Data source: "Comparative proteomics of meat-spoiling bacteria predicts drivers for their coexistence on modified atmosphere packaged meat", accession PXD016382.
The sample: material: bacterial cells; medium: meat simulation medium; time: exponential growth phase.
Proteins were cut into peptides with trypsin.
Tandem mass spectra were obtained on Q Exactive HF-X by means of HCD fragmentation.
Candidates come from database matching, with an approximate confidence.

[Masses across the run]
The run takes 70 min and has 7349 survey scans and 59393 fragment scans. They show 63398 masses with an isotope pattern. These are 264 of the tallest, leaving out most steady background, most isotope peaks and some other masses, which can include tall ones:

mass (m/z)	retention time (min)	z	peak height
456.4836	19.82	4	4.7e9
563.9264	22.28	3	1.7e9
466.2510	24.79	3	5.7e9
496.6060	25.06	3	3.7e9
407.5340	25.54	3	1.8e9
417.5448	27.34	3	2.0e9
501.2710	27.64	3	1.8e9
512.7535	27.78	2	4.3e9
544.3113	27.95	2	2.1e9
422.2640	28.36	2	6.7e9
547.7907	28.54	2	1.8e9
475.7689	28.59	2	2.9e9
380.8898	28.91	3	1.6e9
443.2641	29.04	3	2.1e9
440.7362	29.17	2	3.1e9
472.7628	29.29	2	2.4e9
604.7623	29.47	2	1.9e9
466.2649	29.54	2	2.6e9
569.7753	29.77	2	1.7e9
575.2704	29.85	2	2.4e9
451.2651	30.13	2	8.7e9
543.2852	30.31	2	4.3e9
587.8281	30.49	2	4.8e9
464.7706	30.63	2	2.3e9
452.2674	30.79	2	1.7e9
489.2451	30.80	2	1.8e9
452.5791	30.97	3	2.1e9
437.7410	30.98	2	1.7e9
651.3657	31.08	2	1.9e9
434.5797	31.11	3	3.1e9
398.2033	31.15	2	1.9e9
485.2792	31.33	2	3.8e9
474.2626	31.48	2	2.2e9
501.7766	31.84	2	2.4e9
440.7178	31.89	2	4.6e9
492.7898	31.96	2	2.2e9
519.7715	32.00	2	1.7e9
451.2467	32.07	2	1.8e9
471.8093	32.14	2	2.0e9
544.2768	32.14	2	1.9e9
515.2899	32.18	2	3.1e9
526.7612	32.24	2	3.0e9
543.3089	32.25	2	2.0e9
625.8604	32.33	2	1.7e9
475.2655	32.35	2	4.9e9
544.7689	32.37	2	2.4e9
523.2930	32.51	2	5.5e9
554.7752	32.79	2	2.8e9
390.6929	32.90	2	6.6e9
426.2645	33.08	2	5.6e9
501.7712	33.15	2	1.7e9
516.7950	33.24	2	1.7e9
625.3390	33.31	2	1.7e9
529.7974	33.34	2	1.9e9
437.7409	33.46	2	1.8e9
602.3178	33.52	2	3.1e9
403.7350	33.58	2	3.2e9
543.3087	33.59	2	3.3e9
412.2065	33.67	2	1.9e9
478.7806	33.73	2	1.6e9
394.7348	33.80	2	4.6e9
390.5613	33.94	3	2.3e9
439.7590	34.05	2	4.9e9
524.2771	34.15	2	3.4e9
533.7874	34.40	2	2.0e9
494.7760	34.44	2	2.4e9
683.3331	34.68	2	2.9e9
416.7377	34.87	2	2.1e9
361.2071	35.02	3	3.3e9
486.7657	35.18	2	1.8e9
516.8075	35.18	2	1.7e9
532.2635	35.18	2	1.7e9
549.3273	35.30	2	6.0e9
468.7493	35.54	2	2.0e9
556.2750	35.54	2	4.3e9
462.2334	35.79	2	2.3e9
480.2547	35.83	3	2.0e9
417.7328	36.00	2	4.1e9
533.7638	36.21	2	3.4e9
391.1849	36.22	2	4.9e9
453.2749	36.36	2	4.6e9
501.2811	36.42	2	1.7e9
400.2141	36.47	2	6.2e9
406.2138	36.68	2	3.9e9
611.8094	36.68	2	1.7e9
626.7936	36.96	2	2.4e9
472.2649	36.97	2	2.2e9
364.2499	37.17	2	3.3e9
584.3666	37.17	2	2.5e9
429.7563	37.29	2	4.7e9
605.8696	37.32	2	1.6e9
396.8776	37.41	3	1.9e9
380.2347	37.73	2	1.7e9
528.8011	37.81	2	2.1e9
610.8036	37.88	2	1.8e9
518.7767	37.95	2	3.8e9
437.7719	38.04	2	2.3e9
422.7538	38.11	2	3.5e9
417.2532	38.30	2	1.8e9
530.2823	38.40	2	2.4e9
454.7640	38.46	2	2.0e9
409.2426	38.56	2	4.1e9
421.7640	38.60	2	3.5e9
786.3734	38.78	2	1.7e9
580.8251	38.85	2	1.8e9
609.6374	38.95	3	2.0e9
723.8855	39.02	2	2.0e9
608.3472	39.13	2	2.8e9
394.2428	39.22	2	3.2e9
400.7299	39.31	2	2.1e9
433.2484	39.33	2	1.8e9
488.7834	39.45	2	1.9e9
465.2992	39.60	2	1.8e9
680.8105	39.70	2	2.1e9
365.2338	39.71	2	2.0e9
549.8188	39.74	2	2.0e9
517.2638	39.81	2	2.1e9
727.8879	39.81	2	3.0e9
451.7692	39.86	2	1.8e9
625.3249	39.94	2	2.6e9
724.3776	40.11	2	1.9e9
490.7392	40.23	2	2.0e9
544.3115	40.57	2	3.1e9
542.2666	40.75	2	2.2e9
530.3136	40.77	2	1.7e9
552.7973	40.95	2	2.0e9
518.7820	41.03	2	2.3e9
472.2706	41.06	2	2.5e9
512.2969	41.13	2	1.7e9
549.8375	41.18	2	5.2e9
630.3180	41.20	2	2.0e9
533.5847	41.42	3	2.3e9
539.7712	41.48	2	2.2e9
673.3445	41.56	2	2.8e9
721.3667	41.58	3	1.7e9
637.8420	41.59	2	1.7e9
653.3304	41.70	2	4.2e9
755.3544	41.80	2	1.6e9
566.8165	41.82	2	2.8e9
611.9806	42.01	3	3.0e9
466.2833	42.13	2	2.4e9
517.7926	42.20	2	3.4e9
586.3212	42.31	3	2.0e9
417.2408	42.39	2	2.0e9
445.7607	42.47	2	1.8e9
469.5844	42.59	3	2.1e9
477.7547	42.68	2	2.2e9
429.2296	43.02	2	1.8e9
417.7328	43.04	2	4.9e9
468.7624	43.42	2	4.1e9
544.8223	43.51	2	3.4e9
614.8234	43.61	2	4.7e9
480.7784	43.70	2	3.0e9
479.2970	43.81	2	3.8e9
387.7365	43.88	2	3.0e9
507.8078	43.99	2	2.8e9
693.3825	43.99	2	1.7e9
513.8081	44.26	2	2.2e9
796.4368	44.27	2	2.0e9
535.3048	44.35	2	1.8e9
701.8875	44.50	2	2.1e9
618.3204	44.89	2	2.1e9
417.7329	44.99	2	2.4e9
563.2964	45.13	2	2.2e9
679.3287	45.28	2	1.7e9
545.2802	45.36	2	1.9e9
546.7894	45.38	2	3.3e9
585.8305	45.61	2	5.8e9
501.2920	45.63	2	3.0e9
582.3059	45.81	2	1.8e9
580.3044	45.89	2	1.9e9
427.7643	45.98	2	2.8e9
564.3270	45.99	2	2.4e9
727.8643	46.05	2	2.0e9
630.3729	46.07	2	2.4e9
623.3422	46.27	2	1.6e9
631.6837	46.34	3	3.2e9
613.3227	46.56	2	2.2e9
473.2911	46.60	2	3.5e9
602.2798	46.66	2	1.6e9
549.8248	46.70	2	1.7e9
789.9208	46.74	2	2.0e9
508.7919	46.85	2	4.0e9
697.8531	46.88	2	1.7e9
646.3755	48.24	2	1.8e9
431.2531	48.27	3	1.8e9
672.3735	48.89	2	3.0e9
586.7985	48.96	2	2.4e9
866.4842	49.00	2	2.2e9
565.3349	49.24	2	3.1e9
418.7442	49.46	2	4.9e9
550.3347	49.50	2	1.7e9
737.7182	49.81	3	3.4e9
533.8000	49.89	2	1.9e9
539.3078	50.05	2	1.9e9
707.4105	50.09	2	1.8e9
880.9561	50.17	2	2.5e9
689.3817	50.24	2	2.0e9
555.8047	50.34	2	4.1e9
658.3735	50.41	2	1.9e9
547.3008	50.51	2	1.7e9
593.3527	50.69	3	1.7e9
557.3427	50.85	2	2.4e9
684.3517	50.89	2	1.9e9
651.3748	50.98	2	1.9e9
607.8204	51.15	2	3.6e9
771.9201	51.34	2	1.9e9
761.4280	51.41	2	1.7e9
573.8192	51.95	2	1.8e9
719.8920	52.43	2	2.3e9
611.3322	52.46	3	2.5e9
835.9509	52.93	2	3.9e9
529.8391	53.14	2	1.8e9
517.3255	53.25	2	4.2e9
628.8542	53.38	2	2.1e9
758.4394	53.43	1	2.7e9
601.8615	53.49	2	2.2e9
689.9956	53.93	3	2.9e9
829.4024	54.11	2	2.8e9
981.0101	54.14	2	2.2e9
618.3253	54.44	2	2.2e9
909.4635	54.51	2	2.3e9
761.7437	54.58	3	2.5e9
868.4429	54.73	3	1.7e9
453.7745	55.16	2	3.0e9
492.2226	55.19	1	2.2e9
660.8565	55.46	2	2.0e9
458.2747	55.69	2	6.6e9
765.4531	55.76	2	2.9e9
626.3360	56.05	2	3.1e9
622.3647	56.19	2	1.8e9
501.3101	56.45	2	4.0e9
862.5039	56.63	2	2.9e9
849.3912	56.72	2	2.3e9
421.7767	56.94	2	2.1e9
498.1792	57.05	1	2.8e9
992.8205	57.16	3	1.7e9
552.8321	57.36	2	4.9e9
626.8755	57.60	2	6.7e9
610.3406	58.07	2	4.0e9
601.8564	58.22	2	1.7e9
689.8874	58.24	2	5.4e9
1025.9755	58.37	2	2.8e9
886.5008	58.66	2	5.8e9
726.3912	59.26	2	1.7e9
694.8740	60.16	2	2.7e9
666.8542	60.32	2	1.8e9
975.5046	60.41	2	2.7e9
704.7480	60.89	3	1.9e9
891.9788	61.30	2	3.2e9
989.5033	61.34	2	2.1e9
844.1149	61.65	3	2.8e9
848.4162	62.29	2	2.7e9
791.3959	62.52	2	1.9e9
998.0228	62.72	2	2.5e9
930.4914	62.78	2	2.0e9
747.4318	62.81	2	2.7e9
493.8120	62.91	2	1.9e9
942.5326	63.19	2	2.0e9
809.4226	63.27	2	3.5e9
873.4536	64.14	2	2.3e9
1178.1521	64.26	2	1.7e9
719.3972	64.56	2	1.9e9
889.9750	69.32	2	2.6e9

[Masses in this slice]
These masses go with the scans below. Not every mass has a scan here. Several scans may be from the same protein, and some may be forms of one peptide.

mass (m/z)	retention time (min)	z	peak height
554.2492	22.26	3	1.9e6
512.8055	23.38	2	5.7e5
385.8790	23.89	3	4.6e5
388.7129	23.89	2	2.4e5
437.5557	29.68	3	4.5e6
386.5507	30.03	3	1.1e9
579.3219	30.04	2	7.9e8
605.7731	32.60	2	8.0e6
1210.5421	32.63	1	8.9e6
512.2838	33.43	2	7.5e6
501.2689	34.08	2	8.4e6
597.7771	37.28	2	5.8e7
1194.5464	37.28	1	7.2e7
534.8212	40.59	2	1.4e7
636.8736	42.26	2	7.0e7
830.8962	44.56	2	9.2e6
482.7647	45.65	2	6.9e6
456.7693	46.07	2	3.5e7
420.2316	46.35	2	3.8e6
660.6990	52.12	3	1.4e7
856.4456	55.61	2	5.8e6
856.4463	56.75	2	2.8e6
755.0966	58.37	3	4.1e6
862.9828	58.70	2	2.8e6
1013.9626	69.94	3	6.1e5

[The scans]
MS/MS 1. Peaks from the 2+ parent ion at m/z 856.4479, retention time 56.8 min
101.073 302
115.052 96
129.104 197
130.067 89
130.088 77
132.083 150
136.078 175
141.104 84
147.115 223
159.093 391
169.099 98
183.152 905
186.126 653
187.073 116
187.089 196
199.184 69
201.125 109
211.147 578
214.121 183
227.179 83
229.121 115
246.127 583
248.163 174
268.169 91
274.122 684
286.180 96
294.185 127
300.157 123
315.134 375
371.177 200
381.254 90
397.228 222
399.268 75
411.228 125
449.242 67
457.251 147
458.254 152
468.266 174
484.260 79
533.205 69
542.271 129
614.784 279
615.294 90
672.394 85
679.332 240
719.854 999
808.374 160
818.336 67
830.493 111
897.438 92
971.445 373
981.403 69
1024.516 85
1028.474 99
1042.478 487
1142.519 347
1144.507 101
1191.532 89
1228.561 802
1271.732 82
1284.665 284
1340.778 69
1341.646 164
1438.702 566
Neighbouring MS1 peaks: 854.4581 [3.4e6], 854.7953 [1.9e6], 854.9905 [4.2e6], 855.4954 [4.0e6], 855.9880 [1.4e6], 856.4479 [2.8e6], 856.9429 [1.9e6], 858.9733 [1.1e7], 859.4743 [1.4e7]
Assigned peaks:
y1+: 147.115
y2+: 248.163
y4+: 449.242
y11+: 1284.665
b2+: 187.073
b3+: 315.134
y1-H2O+: 129.104
y1-NH3+: 130.088
imm(Q): 101.073
imm(Y): 136.078
Sequence: DAQIPYLFVTN[+0.9840]NSTK (weak, 55%) or DAQIPYLFVTNNSTK as its M+1 isotope (very weak, 10%)
A deamidated peptide is hard to tell from a heavier isotope of the unmodified one.

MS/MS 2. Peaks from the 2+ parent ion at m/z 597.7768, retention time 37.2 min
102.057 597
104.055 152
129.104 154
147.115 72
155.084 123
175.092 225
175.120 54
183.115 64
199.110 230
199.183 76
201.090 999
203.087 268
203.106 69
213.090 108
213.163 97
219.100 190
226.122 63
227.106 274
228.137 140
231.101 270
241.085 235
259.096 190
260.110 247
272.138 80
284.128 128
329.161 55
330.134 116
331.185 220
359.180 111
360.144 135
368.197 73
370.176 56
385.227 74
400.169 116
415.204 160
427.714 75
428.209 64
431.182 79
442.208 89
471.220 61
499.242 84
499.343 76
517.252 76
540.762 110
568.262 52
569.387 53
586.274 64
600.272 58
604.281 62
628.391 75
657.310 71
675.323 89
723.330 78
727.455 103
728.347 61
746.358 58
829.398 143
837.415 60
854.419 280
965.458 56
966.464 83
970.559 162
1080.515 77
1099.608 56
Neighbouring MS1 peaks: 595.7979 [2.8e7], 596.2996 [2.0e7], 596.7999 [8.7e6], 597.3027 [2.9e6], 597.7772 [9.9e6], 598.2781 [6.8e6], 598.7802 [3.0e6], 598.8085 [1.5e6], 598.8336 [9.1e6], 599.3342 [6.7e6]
Assigned peaks:
y2+: 219.100
b2+: 203.087
b3+: 260.110
b4+: 359.180
b6+: 517.252
b7+: 604.281
b8+: 675.323
b9+: 746.358
y2-H2O+: 201.090
y3-H2O+: 330.134
y4-H2O+: 431.182
b6-H2O+: 499.242
b7-H2O+: 586.274
b8-H2O+: 657.310
b9-H2O+: 728.347
b10-H2O+: 829.398
a2+: 175.092
a4+: 331.185
internal-AGV: 228.137
internal-TEE: 360.144
imm(E): 102.057
imm(M): 104.055
Sequence: MAGVSASAATEEA (very strong, 99%)

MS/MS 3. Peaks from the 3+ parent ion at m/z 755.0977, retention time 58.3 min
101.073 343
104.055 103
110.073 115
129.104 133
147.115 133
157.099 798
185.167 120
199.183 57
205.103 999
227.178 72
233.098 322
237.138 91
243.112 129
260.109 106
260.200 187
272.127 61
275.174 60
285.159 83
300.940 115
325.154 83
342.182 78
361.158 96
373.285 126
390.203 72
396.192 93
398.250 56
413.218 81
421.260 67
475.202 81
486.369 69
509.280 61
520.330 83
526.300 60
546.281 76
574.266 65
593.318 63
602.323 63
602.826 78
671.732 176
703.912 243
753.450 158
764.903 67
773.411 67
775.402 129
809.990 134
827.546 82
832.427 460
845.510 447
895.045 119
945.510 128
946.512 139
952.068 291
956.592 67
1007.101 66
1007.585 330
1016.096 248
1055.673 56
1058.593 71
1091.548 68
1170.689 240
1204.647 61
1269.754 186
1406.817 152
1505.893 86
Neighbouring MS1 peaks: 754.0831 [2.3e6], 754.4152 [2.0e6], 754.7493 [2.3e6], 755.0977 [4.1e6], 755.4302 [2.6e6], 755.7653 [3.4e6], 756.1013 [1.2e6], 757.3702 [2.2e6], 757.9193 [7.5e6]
Assigned peaks:
y1+: 147.115
y2+: 260.200
y3+: 373.285
y4+: 486.369
y7+: 827.546
y8+: 956.592
y10+: 1170.689
y11+: 1269.754
y12+: 1406.817
y12++: 703.912
y13+: 1505.893
y13++: 753.450
y14++: 809.990
y15++: 845.510
y16++: 895.045
y17++: 952.068
y18++: 1016.096
b2+: 233.098
b3+: 361.158
b4+: 475.202
y1-H2O+: 129.104
y18-NH3++: 1007.585
a2+: 205.103
internal-LL-CO: 199.183
internal-LL: 227.178
internal-VH: 237.138
internal-QN: 243.112
internal-NVA: 285.159
internal-QNV: 342.182
internal-QNVA: 413.218
internal-AIVH: 421.260
imm(Q): 101.073
imm(M): 104.055
imm(H): 110.073
Sequence: TMQNVAIVHVDVENNLLLLK (very strong, 99%)
Probable co-eluting peptide: QMAAFKPDTVILLGGGSALDAGK [z=3] - b2+ 260.109, y3+ 275.174, y4+ 390.203, y9+ 775.402, y10+ 832.427, y11+ 945.510, y12+ 1058.593

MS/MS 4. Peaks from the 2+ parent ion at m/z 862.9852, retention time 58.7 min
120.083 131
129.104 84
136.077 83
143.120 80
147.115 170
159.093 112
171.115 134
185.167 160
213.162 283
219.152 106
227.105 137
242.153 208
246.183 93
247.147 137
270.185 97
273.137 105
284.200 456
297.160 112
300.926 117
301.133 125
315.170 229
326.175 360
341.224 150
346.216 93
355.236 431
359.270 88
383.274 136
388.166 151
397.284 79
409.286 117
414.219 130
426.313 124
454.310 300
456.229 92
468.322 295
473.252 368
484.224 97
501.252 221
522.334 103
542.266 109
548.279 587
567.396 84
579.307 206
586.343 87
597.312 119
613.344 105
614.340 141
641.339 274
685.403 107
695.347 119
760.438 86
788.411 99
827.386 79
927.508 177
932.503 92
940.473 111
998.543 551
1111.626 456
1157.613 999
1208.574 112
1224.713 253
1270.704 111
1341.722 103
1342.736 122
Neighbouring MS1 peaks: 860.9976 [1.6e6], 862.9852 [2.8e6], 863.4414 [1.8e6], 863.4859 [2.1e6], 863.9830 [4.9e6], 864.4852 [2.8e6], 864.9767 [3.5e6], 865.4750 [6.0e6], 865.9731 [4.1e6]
Assigned peaks:
y1+: 147.115
y2+: 246.183
y3+: 359.270
y4+: 522.334
y5+: 685.403
y7+: 927.508
y8+: 998.543
y9+: 1111.626
y10+: 1224.713
b3+: 315.170
b4+: 501.252
b5+: 614.340
y1-H2O+: 129.104
b3-H2O+: 297.160
b4-NH3+: 484.224
b5-NH3+: 597.312
a5+: 586.343
internal-SNW: 388.166
internal-NWL: 414.219
imm(Y): 136.077
imm(W): 159.093
Sequence: LSNWLIANQYYLVK (very strong, 99%)
Probable co-eluting peptide: LVAVALPQGDMALNIAK [z=2] - b2+ 213.162, b3+ 284.200, b5+ 454.310, b6+ 567.396, y9+ 932.503, y11+ 1157.613, y12+ 1270.704

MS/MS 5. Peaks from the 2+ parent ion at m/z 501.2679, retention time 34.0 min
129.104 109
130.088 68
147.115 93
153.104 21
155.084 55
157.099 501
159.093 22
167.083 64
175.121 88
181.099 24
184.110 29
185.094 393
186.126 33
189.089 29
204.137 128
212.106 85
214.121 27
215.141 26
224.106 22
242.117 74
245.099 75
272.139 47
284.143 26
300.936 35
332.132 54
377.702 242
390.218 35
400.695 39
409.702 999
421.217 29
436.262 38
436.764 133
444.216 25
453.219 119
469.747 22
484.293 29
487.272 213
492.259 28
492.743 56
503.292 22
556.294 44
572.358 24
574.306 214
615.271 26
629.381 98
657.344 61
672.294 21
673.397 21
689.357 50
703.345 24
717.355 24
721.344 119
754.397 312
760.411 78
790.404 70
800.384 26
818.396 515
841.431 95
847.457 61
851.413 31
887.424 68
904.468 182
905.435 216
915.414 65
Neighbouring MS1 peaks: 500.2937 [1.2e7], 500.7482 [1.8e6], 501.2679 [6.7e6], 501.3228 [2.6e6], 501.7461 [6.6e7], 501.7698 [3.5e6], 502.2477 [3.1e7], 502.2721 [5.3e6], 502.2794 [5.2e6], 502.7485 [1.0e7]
Assigned peaks:
y1+: 175.121
y5+: 572.358
y6+: 629.381
y8+: 847.457
b2+: 155.084
b3+: 242.117
y2-NH3+: 272.139
y4-NH3+: 484.293
b3-H2O+: 224.106
a3+: 214.121
Sequence: PGSMGAVINR (strong, 90%)

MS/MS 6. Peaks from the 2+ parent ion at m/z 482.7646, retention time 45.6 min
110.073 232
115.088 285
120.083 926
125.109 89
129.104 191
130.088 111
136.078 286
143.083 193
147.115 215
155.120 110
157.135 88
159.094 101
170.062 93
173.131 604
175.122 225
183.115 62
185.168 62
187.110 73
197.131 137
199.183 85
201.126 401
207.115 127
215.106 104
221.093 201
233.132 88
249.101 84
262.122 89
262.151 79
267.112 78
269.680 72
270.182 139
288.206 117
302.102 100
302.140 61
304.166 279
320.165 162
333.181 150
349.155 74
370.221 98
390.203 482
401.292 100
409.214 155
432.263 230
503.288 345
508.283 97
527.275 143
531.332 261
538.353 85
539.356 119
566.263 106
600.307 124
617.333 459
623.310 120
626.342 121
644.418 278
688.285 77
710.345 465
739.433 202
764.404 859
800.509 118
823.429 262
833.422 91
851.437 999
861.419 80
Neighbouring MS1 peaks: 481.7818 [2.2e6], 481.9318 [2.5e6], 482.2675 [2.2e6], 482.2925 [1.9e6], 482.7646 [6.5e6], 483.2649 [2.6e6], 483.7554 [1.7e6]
Assigned peaks:
y1+: 147.115
y3+: 333.181
y4+: 390.203
y5+: 503.288
y6+: 617.333
y7+: 764.404
y8+: 851.437
b2+: 201.126
y1-H2O+: 129.104
y1-NH3+: 130.088
y6-NH3+: 600.307
y8-H2O+: 833.422
b2-H2O+: 183.115
a2+: 173.131
internal-FN: 262.122
internal-SFN: 349.155
imm(F): 120.083
Sequence: LSFNLGGEK (very strong, 99%)
Probable co-eluting peptide: YGVLVGSIR [z=2] - y1+ 175.122, b2+ 221.093, y2+ 288.206, b3+ 320.165, y4+ 432.263, y5+ 531.332, y6+ 644.418, y8+ 800.509

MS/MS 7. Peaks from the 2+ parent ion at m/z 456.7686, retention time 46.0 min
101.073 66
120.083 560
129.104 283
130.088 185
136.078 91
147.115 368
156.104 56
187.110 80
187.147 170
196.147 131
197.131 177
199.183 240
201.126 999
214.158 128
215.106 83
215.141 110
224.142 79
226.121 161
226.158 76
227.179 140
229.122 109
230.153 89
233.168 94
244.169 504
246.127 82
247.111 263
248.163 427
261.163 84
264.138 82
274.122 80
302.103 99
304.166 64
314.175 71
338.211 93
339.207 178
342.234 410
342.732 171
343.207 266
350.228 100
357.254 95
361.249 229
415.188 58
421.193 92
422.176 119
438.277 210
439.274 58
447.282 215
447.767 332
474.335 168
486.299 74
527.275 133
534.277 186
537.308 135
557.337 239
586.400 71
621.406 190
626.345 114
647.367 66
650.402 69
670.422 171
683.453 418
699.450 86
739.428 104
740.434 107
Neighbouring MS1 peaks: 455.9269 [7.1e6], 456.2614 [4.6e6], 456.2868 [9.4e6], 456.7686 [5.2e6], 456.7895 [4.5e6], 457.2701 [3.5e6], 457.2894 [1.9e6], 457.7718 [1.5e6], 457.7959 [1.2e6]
Assigned peaks:
y1+: 147.115
y2+: 248.163
y3+: 361.249
y4+: 474.335
y5+: 621.406
y1-H2O+: 129.104
y1-NH3+: 130.088
y2-H2O+: 230.153
b2-H2O+: 274.122
b3-H2O+: 421.193
b3-NH3+: 422.176
b4-H2O+: 534.277
b5-H2O+: 647.367
a1+: 101.073
a2+: 264.138
precursor-H2O++: 447.767
imm(F): 120.083
imm(Y): 136.078
Sequence: QYFLITK (very strong, 99%)
Probable co-eluting peptide: VDADLIIVGAHSR [z=3] - b2+ 215.106, y5+ 527.275, y6+ 626.345, y7+ 739.428, b7+ 740.434

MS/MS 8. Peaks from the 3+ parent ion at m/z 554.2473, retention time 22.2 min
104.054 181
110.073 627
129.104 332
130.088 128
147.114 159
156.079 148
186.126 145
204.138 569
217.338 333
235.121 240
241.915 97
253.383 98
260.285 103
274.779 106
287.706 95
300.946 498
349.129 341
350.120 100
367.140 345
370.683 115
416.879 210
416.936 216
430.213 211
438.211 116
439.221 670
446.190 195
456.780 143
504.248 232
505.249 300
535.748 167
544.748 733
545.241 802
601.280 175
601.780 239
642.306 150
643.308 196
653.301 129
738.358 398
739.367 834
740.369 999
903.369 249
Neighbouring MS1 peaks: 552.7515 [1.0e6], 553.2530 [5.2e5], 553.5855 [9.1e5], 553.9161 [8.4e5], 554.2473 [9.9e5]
Assigned peaks: none made
Sequence: no peptide assigned

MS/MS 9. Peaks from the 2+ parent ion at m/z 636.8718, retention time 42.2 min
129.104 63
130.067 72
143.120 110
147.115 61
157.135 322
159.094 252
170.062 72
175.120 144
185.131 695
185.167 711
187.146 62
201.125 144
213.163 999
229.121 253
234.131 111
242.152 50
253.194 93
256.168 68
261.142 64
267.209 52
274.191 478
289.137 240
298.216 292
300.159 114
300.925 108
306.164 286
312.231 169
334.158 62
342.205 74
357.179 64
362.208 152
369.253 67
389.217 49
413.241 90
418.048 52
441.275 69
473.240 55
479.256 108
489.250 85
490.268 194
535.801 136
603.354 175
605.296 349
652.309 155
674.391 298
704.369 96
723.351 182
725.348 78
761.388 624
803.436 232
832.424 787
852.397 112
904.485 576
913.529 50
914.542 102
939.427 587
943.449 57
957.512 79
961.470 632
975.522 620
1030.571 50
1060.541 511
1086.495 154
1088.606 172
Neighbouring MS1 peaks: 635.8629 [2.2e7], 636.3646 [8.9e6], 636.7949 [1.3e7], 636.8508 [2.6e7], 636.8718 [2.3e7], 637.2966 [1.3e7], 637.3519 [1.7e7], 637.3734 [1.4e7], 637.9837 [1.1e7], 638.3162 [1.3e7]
Assigned peaks:
y1+: 147.115
y4+: 362.208
y5+: 490.268
y6+: 603.354
y7+: 674.391
y8+: 803.436
y9+: 904.485
y10+: 975.522
y11+: 1088.606
b2+: 185.131
b3+: 298.216
b4+: 369.253
y1-H2O+: 129.104
y2-NH3+: 201.125
y5-NH3+: 473.240
y10-H2O+: 957.512
y10-H2O++: 479.256
y11-H2O++: 535.801
a2+: 157.135
internal-AIA: 256.168
Sequence: LAIATEAIQSGAK (very strong, 99%)
Probable co-eluting peptide: VLVEAGVSEDVR [z=2] - y1+ 175.120, b2+ 213.163, y2+ 274.191, b3+ 312.231, y3+ 389.217, b4+ 441.275, y5+ 605.296, y6+ 704.369, y7+ 761.388, y8+ 832.424, y9+ 961.470, y10+ 1060.541

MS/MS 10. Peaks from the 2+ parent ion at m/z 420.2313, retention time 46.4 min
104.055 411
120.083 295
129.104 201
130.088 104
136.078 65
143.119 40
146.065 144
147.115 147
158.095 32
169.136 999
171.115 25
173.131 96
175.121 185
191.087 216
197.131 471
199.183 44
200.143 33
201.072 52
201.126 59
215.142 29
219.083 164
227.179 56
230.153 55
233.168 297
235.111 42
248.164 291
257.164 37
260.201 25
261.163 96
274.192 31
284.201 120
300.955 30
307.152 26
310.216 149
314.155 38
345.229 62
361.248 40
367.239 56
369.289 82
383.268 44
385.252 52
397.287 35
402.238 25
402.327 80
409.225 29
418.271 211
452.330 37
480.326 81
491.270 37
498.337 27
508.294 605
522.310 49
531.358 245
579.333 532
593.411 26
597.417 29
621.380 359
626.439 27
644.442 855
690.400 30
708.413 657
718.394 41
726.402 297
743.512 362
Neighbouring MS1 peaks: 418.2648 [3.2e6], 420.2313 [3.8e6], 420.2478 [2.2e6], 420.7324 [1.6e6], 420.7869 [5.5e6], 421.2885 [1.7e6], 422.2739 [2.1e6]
Assigned peaks:
y1+: 175.121
y2+: 274.192
y4+: 508.294
y5+: 621.380
y6+: 708.413
b2+: 219.083
y1-NH3+: 158.095
y2-NH3+: 257.164
y4-NH3+: 491.270
y6-H2O+: 690.400
b2-H2O+: 201.072
b3-H2O+: 314.155
a2+: 191.087
imm(M): 104.055
imm(F): 120.083
Sequence: MSISFVR (strong, 85%)

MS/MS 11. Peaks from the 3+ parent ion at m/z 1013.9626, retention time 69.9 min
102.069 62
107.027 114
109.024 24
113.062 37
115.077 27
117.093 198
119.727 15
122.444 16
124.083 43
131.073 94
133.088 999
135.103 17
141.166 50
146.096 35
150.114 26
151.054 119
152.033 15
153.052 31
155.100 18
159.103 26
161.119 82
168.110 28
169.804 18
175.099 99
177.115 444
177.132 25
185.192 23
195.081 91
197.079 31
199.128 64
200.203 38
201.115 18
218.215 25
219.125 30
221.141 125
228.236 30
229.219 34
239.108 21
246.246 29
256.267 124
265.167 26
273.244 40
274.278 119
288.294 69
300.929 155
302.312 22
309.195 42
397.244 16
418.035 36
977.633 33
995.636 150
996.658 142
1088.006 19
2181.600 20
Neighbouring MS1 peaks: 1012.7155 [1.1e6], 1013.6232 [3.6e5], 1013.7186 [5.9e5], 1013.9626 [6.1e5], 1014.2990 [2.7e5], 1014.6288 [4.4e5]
Assigned peaks: none made
Sequence: unknown

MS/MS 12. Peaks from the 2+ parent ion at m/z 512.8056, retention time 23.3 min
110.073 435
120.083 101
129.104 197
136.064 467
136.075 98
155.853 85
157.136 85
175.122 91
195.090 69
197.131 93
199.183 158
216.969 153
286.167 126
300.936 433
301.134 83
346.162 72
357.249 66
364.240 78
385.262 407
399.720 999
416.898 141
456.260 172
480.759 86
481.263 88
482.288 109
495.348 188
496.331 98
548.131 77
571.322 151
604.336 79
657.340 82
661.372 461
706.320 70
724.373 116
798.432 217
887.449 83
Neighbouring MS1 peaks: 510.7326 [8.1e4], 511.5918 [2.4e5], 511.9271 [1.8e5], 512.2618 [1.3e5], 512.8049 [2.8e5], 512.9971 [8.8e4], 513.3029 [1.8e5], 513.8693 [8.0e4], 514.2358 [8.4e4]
Assigned peaks:
y1+: 175.122
y6+: 661.372
y7+: 798.432
y7++: 399.720
y8++: 456.260
b3+: 364.240
a2+: 199.183
internal-HG: 195.090
imm(H): 110.073
Sequence: IIHGQTVTR (strong, 90%)

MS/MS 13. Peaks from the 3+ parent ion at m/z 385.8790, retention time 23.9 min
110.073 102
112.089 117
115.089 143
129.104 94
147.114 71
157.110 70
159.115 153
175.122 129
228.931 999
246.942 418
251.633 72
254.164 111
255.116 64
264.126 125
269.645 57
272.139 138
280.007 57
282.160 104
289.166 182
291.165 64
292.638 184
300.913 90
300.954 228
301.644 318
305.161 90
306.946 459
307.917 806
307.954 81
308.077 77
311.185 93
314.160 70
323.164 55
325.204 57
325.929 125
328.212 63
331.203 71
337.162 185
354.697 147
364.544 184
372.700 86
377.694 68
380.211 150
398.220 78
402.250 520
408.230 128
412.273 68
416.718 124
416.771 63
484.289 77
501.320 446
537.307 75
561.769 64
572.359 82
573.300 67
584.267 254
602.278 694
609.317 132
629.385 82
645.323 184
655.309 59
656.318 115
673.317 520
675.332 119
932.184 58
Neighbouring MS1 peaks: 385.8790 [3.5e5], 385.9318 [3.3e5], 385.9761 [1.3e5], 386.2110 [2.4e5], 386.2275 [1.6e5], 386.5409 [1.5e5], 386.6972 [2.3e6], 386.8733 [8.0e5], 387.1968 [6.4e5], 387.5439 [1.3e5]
Assigned peaks: none made
Sequence: no confident match

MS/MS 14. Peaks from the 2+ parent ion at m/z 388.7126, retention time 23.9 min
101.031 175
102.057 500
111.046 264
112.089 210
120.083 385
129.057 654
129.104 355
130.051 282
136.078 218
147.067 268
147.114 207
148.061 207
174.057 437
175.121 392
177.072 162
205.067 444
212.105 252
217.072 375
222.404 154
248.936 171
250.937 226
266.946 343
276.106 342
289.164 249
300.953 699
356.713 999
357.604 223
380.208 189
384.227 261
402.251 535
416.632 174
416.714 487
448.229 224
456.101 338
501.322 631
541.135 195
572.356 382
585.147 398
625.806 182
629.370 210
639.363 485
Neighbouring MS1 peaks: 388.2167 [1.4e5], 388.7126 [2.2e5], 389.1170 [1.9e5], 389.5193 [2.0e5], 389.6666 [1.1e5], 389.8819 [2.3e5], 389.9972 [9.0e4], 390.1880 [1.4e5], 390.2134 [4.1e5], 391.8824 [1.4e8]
Compared with scan 5, this peptide measures about 225.11 Da lighter. Shared peaks include scan 5's y1+, y5+ and y6+.
Assigned peaks:
y1+: 175.121
y2+: 289.164
y3+: 402.251
y4+: 501.322
y5+: 572.356
y6+: 629.370
b2+: 205.067
b3+: 276.106
b3-CH4SO+: 212.105
a2+: 177.072
precursor-CH4SO++: 356.713
imm(R-NH3): 112.089
Sequence: M[+15.9949]GAVINR (very strong, 99%)

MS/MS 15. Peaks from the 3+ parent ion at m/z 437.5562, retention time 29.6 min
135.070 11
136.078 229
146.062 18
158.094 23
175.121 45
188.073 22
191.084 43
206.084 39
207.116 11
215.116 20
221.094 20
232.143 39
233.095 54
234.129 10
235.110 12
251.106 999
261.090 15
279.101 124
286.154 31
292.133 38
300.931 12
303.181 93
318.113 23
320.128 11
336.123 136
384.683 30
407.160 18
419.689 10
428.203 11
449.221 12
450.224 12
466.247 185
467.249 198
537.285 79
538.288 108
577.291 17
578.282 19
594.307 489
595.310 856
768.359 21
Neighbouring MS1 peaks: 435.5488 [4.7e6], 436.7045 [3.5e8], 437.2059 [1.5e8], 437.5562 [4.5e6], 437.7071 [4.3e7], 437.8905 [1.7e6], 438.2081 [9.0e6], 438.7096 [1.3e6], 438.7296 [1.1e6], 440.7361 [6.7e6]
Assigned peaks: none made
Sequence: no peptide assigned

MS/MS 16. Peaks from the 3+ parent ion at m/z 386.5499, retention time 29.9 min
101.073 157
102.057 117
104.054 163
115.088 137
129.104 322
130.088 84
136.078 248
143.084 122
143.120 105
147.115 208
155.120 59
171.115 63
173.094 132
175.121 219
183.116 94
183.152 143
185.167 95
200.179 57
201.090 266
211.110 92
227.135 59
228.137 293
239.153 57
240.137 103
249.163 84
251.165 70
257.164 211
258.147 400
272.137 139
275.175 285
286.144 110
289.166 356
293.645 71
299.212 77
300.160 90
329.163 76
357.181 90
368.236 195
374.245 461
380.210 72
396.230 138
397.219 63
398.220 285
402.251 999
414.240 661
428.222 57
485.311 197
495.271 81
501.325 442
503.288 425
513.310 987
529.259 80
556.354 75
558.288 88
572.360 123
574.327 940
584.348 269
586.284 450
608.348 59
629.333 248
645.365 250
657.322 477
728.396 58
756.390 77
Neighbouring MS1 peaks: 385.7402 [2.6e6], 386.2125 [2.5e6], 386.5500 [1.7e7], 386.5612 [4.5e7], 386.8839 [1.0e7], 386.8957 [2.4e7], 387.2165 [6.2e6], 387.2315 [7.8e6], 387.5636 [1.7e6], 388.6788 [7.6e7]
Relative to scan 5, this peptide measures about 156.11 Da heavier. Shared peaks include scan 5's y1+ and y5+. Shifted by that mass: that scan's b3+ to 398.220 (b4+ here).
Assigned peaks:
y1+: 175.121
y2+: 289.166
y3+: 402.251
y4+: 501.325
y4++: 251.165
y5+: 572.360
b4+: 398.220
b5+: 529.259
b6+: 586.284
b6++: 293.645
b7+: 657.322
b7++: 329.163
b8+: 756.390
y2-NH3+: 272.137
b4-H2O+: 380.210
a6+: 558.288
a8+: 728.396
internal-GAV: 228.137
imm(M): 104.054
Sequence: RPGSMGAVINR (very strong, 99%)
Probable co-eluting peptide: KVADVAAEVQK [z=3] - y1+ 147.115, y2+ 275.175, b3+ 299.212, y3+ 374.245, b4+ 414.240, y4+ 503.288, b5+ 513.310, y5+ 574.327, b6+ 584.348, y6+ 645.365

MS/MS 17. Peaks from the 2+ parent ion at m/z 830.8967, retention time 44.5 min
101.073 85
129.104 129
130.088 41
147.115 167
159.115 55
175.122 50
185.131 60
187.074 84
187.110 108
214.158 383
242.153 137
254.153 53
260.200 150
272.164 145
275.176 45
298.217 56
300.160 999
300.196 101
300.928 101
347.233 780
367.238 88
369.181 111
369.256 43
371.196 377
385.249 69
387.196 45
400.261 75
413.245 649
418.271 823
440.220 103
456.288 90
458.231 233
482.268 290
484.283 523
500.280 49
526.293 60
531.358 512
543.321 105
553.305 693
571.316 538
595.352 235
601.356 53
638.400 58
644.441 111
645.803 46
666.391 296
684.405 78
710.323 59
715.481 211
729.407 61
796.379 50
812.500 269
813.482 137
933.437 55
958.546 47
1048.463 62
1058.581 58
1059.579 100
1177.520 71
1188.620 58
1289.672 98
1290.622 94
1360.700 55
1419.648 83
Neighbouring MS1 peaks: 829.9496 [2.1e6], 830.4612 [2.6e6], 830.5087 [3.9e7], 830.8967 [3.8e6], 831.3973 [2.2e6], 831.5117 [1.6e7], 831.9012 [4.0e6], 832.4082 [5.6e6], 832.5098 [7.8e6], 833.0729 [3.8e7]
Assigned peaks:
y1+: 147.115
y3+: 275.176
y7+: 796.379
y8+: 933.437
y1-NH3+: 130.088
b6-H2O+: 710.323
Sequence: EIELENHFENMGAK (strong, 90%)

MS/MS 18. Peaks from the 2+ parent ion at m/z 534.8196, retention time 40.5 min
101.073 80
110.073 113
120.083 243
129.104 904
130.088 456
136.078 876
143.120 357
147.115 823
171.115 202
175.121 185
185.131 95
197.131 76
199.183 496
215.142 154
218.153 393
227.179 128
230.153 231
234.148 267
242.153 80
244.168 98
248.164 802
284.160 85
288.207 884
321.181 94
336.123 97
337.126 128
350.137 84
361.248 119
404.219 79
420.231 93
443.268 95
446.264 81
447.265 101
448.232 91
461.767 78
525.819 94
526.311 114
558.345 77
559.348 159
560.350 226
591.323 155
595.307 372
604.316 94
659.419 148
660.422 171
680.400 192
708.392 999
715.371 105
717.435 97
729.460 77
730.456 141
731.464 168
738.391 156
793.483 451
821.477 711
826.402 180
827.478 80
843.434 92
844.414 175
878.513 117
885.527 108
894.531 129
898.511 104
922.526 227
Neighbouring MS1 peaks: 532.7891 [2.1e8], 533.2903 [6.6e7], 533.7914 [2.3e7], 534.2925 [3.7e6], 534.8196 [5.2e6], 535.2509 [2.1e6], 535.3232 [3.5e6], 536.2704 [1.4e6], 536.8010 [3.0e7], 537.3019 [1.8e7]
Relative to scan 7, this peptide measures about 156.10 Da heavier. The peaks in common include scan 7's y1+, y2+ and y3+.
Assigned peaks:
y1+: 147.115
y2+: 248.164
y3+: 361.248
b3+: 448.232
b4+: 595.307
b5+: 708.392
b6+: 821.477
b7+: 922.526
b7++: 461.767
y1-H2O+: 129.104
y1-NH3+: 130.088
y2-H2O+: 230.153
a5+: 680.400
a6+: 793.483
a7+: 894.531
precursor-H2O++: 525.819
precursor-NH3++: 526.311
internal-IT-H2O: 197.131
internal-LI-CO: 199.183
internal-IT: 215.142
internal-LI: 227.179
imm(Q): 101.073
imm(F): 120.083
imm(Y): 136.078
Sequence: RQYFLITK (very strong, 98%)

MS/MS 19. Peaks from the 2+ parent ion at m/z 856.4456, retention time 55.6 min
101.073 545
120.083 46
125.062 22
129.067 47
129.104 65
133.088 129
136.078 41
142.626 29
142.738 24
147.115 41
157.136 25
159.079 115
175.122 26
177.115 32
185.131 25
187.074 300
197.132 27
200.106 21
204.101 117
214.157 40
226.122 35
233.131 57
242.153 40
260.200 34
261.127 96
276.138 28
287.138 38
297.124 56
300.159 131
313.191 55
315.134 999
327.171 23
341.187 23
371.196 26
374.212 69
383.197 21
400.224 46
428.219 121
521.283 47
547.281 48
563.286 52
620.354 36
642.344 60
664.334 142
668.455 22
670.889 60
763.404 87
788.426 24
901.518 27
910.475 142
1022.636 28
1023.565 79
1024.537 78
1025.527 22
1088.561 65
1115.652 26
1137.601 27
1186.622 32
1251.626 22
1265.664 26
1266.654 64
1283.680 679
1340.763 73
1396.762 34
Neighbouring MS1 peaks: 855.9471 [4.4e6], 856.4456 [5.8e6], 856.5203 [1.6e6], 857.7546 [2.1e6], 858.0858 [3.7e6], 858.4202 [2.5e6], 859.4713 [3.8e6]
Assigned peaks:
y1+: 147.115
y5+: 563.286
y6+: 664.334
y7+: 763.404
y8+: 910.475
y9+: 1023.565
y10+: 1186.622
y11+: 1283.680
y11++: 642.344
y12+: 1396.762
b2+: 187.074
b3+: 315.134
b4+: 428.219
y1-H2O+: 129.104
y11-H2O+: 1265.664
y11-NH3+: 1266.654
b3-H2O+: 297.124
a2+: 159.079
a3+: 287.138
a4+: 400.224
internal-AQ: 200.106
internal-QI-CO: 214.157
internal-PY-CO: 233.131
internal-QI: 242.153
internal-PY: 261.127
internal-AQI: 313.191
internal-IPY: 374.212
internal-PYLF: 521.283
internal-PYLFV: 620.354
imm(Q): 101.073
imm(F): 120.083
imm(Y): 136.078
Sequence: DAQIPYLFVTNNSTK as its M+1 isotope (strong, 90%)

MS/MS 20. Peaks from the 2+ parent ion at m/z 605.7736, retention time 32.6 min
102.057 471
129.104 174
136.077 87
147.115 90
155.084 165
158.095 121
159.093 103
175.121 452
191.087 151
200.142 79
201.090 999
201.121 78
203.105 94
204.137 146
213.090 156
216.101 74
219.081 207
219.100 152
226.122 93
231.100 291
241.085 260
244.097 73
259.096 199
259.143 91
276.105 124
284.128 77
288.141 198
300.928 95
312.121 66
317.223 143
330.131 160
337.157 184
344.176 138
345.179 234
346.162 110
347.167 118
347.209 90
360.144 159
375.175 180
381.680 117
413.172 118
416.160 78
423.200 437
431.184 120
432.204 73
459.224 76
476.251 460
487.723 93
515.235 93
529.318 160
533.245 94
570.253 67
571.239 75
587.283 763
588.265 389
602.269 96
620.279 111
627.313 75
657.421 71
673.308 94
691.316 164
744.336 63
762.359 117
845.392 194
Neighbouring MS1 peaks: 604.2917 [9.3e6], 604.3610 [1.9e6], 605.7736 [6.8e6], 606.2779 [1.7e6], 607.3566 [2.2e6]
Against scan 2, this peptide measures about 15.99 Da heavier. Shared peaks include that scan's y2+. Moved by the same mass: that scan's b2+ to 219.081, b3+ to 276.105, b4+ to 375.175, b6+ to 533.245, b7+ to 620.279.
Assigned peaks:
y2+: 219.100
b2+: 219.081
b3+: 276.105
b4+: 375.175
b6+: 533.245
b7+: 620.279
b8+: 691.316
b9+: 762.359
y2-H2O+: 201.090
y3-H2O+: 330.131
y4-H2O+: 431.184
b2-CH4SO+: 155.084
b6-H2O+: 515.235
b7-H2O+: 602.269
b8-H2O+: 673.308
b9-H2O+: 744.336
b10-H2O+: 845.392
a2+: 191.087
internal-VSAS: 345.179
internal-TEE: 360.144
imm(E): 102.057
Sequence: M[+15.9949]AGVSASAATEEA (very strong, 99%)

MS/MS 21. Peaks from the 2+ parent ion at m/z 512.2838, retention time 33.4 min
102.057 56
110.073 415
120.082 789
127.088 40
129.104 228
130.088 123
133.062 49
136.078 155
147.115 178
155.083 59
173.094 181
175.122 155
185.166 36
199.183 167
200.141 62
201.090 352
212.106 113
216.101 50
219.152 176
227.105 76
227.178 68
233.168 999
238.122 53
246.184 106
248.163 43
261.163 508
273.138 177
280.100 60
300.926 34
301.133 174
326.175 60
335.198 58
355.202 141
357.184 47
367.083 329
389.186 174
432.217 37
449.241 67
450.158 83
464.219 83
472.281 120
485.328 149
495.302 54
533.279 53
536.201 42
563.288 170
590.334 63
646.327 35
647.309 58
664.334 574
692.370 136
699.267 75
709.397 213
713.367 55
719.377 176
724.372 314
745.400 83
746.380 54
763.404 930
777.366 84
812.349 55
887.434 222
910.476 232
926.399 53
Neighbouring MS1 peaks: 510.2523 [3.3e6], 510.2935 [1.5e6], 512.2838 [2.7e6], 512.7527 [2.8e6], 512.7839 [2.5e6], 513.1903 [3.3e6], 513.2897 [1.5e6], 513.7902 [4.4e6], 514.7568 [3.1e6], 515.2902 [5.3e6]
Assigned peaks:
y1+: 147.115
y2+: 248.163
y3+: 335.198
y4+: 449.241
y5+: 563.288
y6+: 664.334
y7+: 763.404
y8+: 910.476
b2+: 261.163
y1-H2O+: 129.104
y1-NH3+: 130.088
y4-NH3+: 432.217
y5-H2O++: 273.138
y6-H2O+: 646.327
y6-NH3+: 647.309
y7-H2O+: 745.400
y7-NH3+: 746.380
a2+: 233.168
internal-TN: 216.101
imm(F): 120.082
Sequence: LFVTNNSTK (very strong, 99%)

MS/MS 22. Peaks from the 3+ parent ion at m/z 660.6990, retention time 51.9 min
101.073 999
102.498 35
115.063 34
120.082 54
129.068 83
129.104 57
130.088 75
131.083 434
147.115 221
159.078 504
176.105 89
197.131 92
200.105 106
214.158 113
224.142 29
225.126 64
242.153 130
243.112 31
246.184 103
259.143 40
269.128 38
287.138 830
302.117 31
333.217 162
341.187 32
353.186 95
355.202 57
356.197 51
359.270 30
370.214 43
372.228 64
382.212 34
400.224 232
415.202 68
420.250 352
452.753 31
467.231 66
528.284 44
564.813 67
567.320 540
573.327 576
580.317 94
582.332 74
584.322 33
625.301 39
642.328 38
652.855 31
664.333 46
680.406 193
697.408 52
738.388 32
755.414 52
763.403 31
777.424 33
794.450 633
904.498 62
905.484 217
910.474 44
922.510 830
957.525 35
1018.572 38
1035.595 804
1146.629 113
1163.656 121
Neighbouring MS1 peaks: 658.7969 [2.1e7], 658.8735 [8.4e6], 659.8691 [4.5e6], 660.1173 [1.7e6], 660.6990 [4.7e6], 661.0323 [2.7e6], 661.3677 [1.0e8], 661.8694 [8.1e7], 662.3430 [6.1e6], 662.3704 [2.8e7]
Against scan 21, the neutral mass is about 956.52 Da heavier. The peaks in common include that scan's y1+, y6+, y7+ and y8+.
Assigned peaks:
y1+: 147.115
y4++: 225.126
y6+: 664.333
y7+: 763.403
y8+: 910.474
b5+: 584.322
b6+: 697.408
b8+: 957.525
y1-H2O+: 129.104
y1-NH3+: 130.088
imm(Q): 101.073
imm(F): 120.082
Sequence: LRDAQIPYLFVTNNSTK (strong, 90%)
Probable co-eluting peptide: SAQLQNIFSSVK [z=2] - b2+ 159.078, y2+ 246.184, b3+ 287.138, y3+ 333.217, b4+ 400.224, y4+ 420.250, b5+ 528.284, y5+ 567.320, b6+ 642.328, y6+ 680.406, b7+ 755.414, y7+ 794.450, y8+ 922.510, y9+ 1035.595, y10+ 1163.656

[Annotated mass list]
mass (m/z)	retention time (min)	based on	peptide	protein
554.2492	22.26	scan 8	unlabelled	-
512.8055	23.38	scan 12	IIHGQTVTR	PTS sugar transporter subunit IIB (A0A9Q3SWD8)
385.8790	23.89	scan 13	unlabelled	-
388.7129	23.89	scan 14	M[+15.9949]GAVINR	rplC
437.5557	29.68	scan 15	unlabelled	-
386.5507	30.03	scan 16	RPGSMGAVINR	rplC
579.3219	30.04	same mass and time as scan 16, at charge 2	RPGSMGAVINR	rplC
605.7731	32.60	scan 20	M[+15.9949]AGVSASAATEEA	rplC
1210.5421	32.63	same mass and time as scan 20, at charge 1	M[+15.9949]AGVSASAATEEA	rplC
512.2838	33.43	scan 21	LFVTNNSTK	Acid sugar phosphatase (A0A9Q3SYL3)
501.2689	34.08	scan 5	PGSMGAVINR	rplC
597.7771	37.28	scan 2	MAGVSASAATEEA	rplC
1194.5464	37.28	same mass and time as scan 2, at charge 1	MAGVSASAATEEA	rplC
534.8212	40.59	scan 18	RQYFLITK	PTS sugar transporter subunit IIB (A0A9Q3SWD8)
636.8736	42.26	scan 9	LAIATEAIQSGAK	Acid sugar phosphatase (A0A9Q3SYL3)
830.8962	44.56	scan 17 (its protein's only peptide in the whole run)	EIELENHFENMGAK	groL (rests on one peptide)
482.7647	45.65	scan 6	LSFNLGGEK	Uncharacterized protein (A0A9Q3SW31)
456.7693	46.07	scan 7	QYFLITK	PTS sugar transporter subunit IIB (A0A9Q3SWD8)
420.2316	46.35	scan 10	MSISFVR	PTS sugar transporter subunit IIB (A0A9Q3SWD8)
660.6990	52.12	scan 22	LRDAQIPYLFVTNNSTK	Acid sugar phosphatase (A0A9Q3SYL3)
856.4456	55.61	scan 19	DAQIPYLFVTNNSTK as its M+1 isotope	Acid sugar phosphatase (A0A9Q3SYL3)
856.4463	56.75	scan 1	DAQIPYLFVTN[+0.9840]NSTK (uncertain)	Acid sugar phosphatase (A0A9Q3SYL3), if the peptide is right
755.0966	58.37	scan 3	TMQNVAIVHVDVENNLLLLK	rplC
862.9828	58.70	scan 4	LSNWLIANQYYLVK	Uncharacterized protein (A0A9Q3SW31)
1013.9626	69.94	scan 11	unlabelled	-

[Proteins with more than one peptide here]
- Scans 2, 3, 5, 14, 16 and 20: 5 peptides of Large ribosomal subunit protein uL3 (rplC, A0A9Q3SXV7). These scans cover residues 141-151, 168-187 and 215-227 of its 227 residues.
- Scans 4 and 6: 2 peptides of Uncharacterized protein (KIJ12_01770, A0A9Q3SW31). These scans cover residues 113-126 and 135-143 of its 148 residues.
- Scans 7, 10, 12 and 18: 4 peptides of PTS sugar transporter subunit IIB (C122C_0631, A0A9Q3SWD8). These scans cover residues 1-7, 12-20 and 75-82 of its 164 residues.
- Scans 9, 19, 21 and 22: 4 peptides of Acid sugar phosphatase (C122C_1020, A0A9Q3SYL3). These scans cover residues 32-48 and 132-144 of its 257 residues. Scan 1 may belong here too.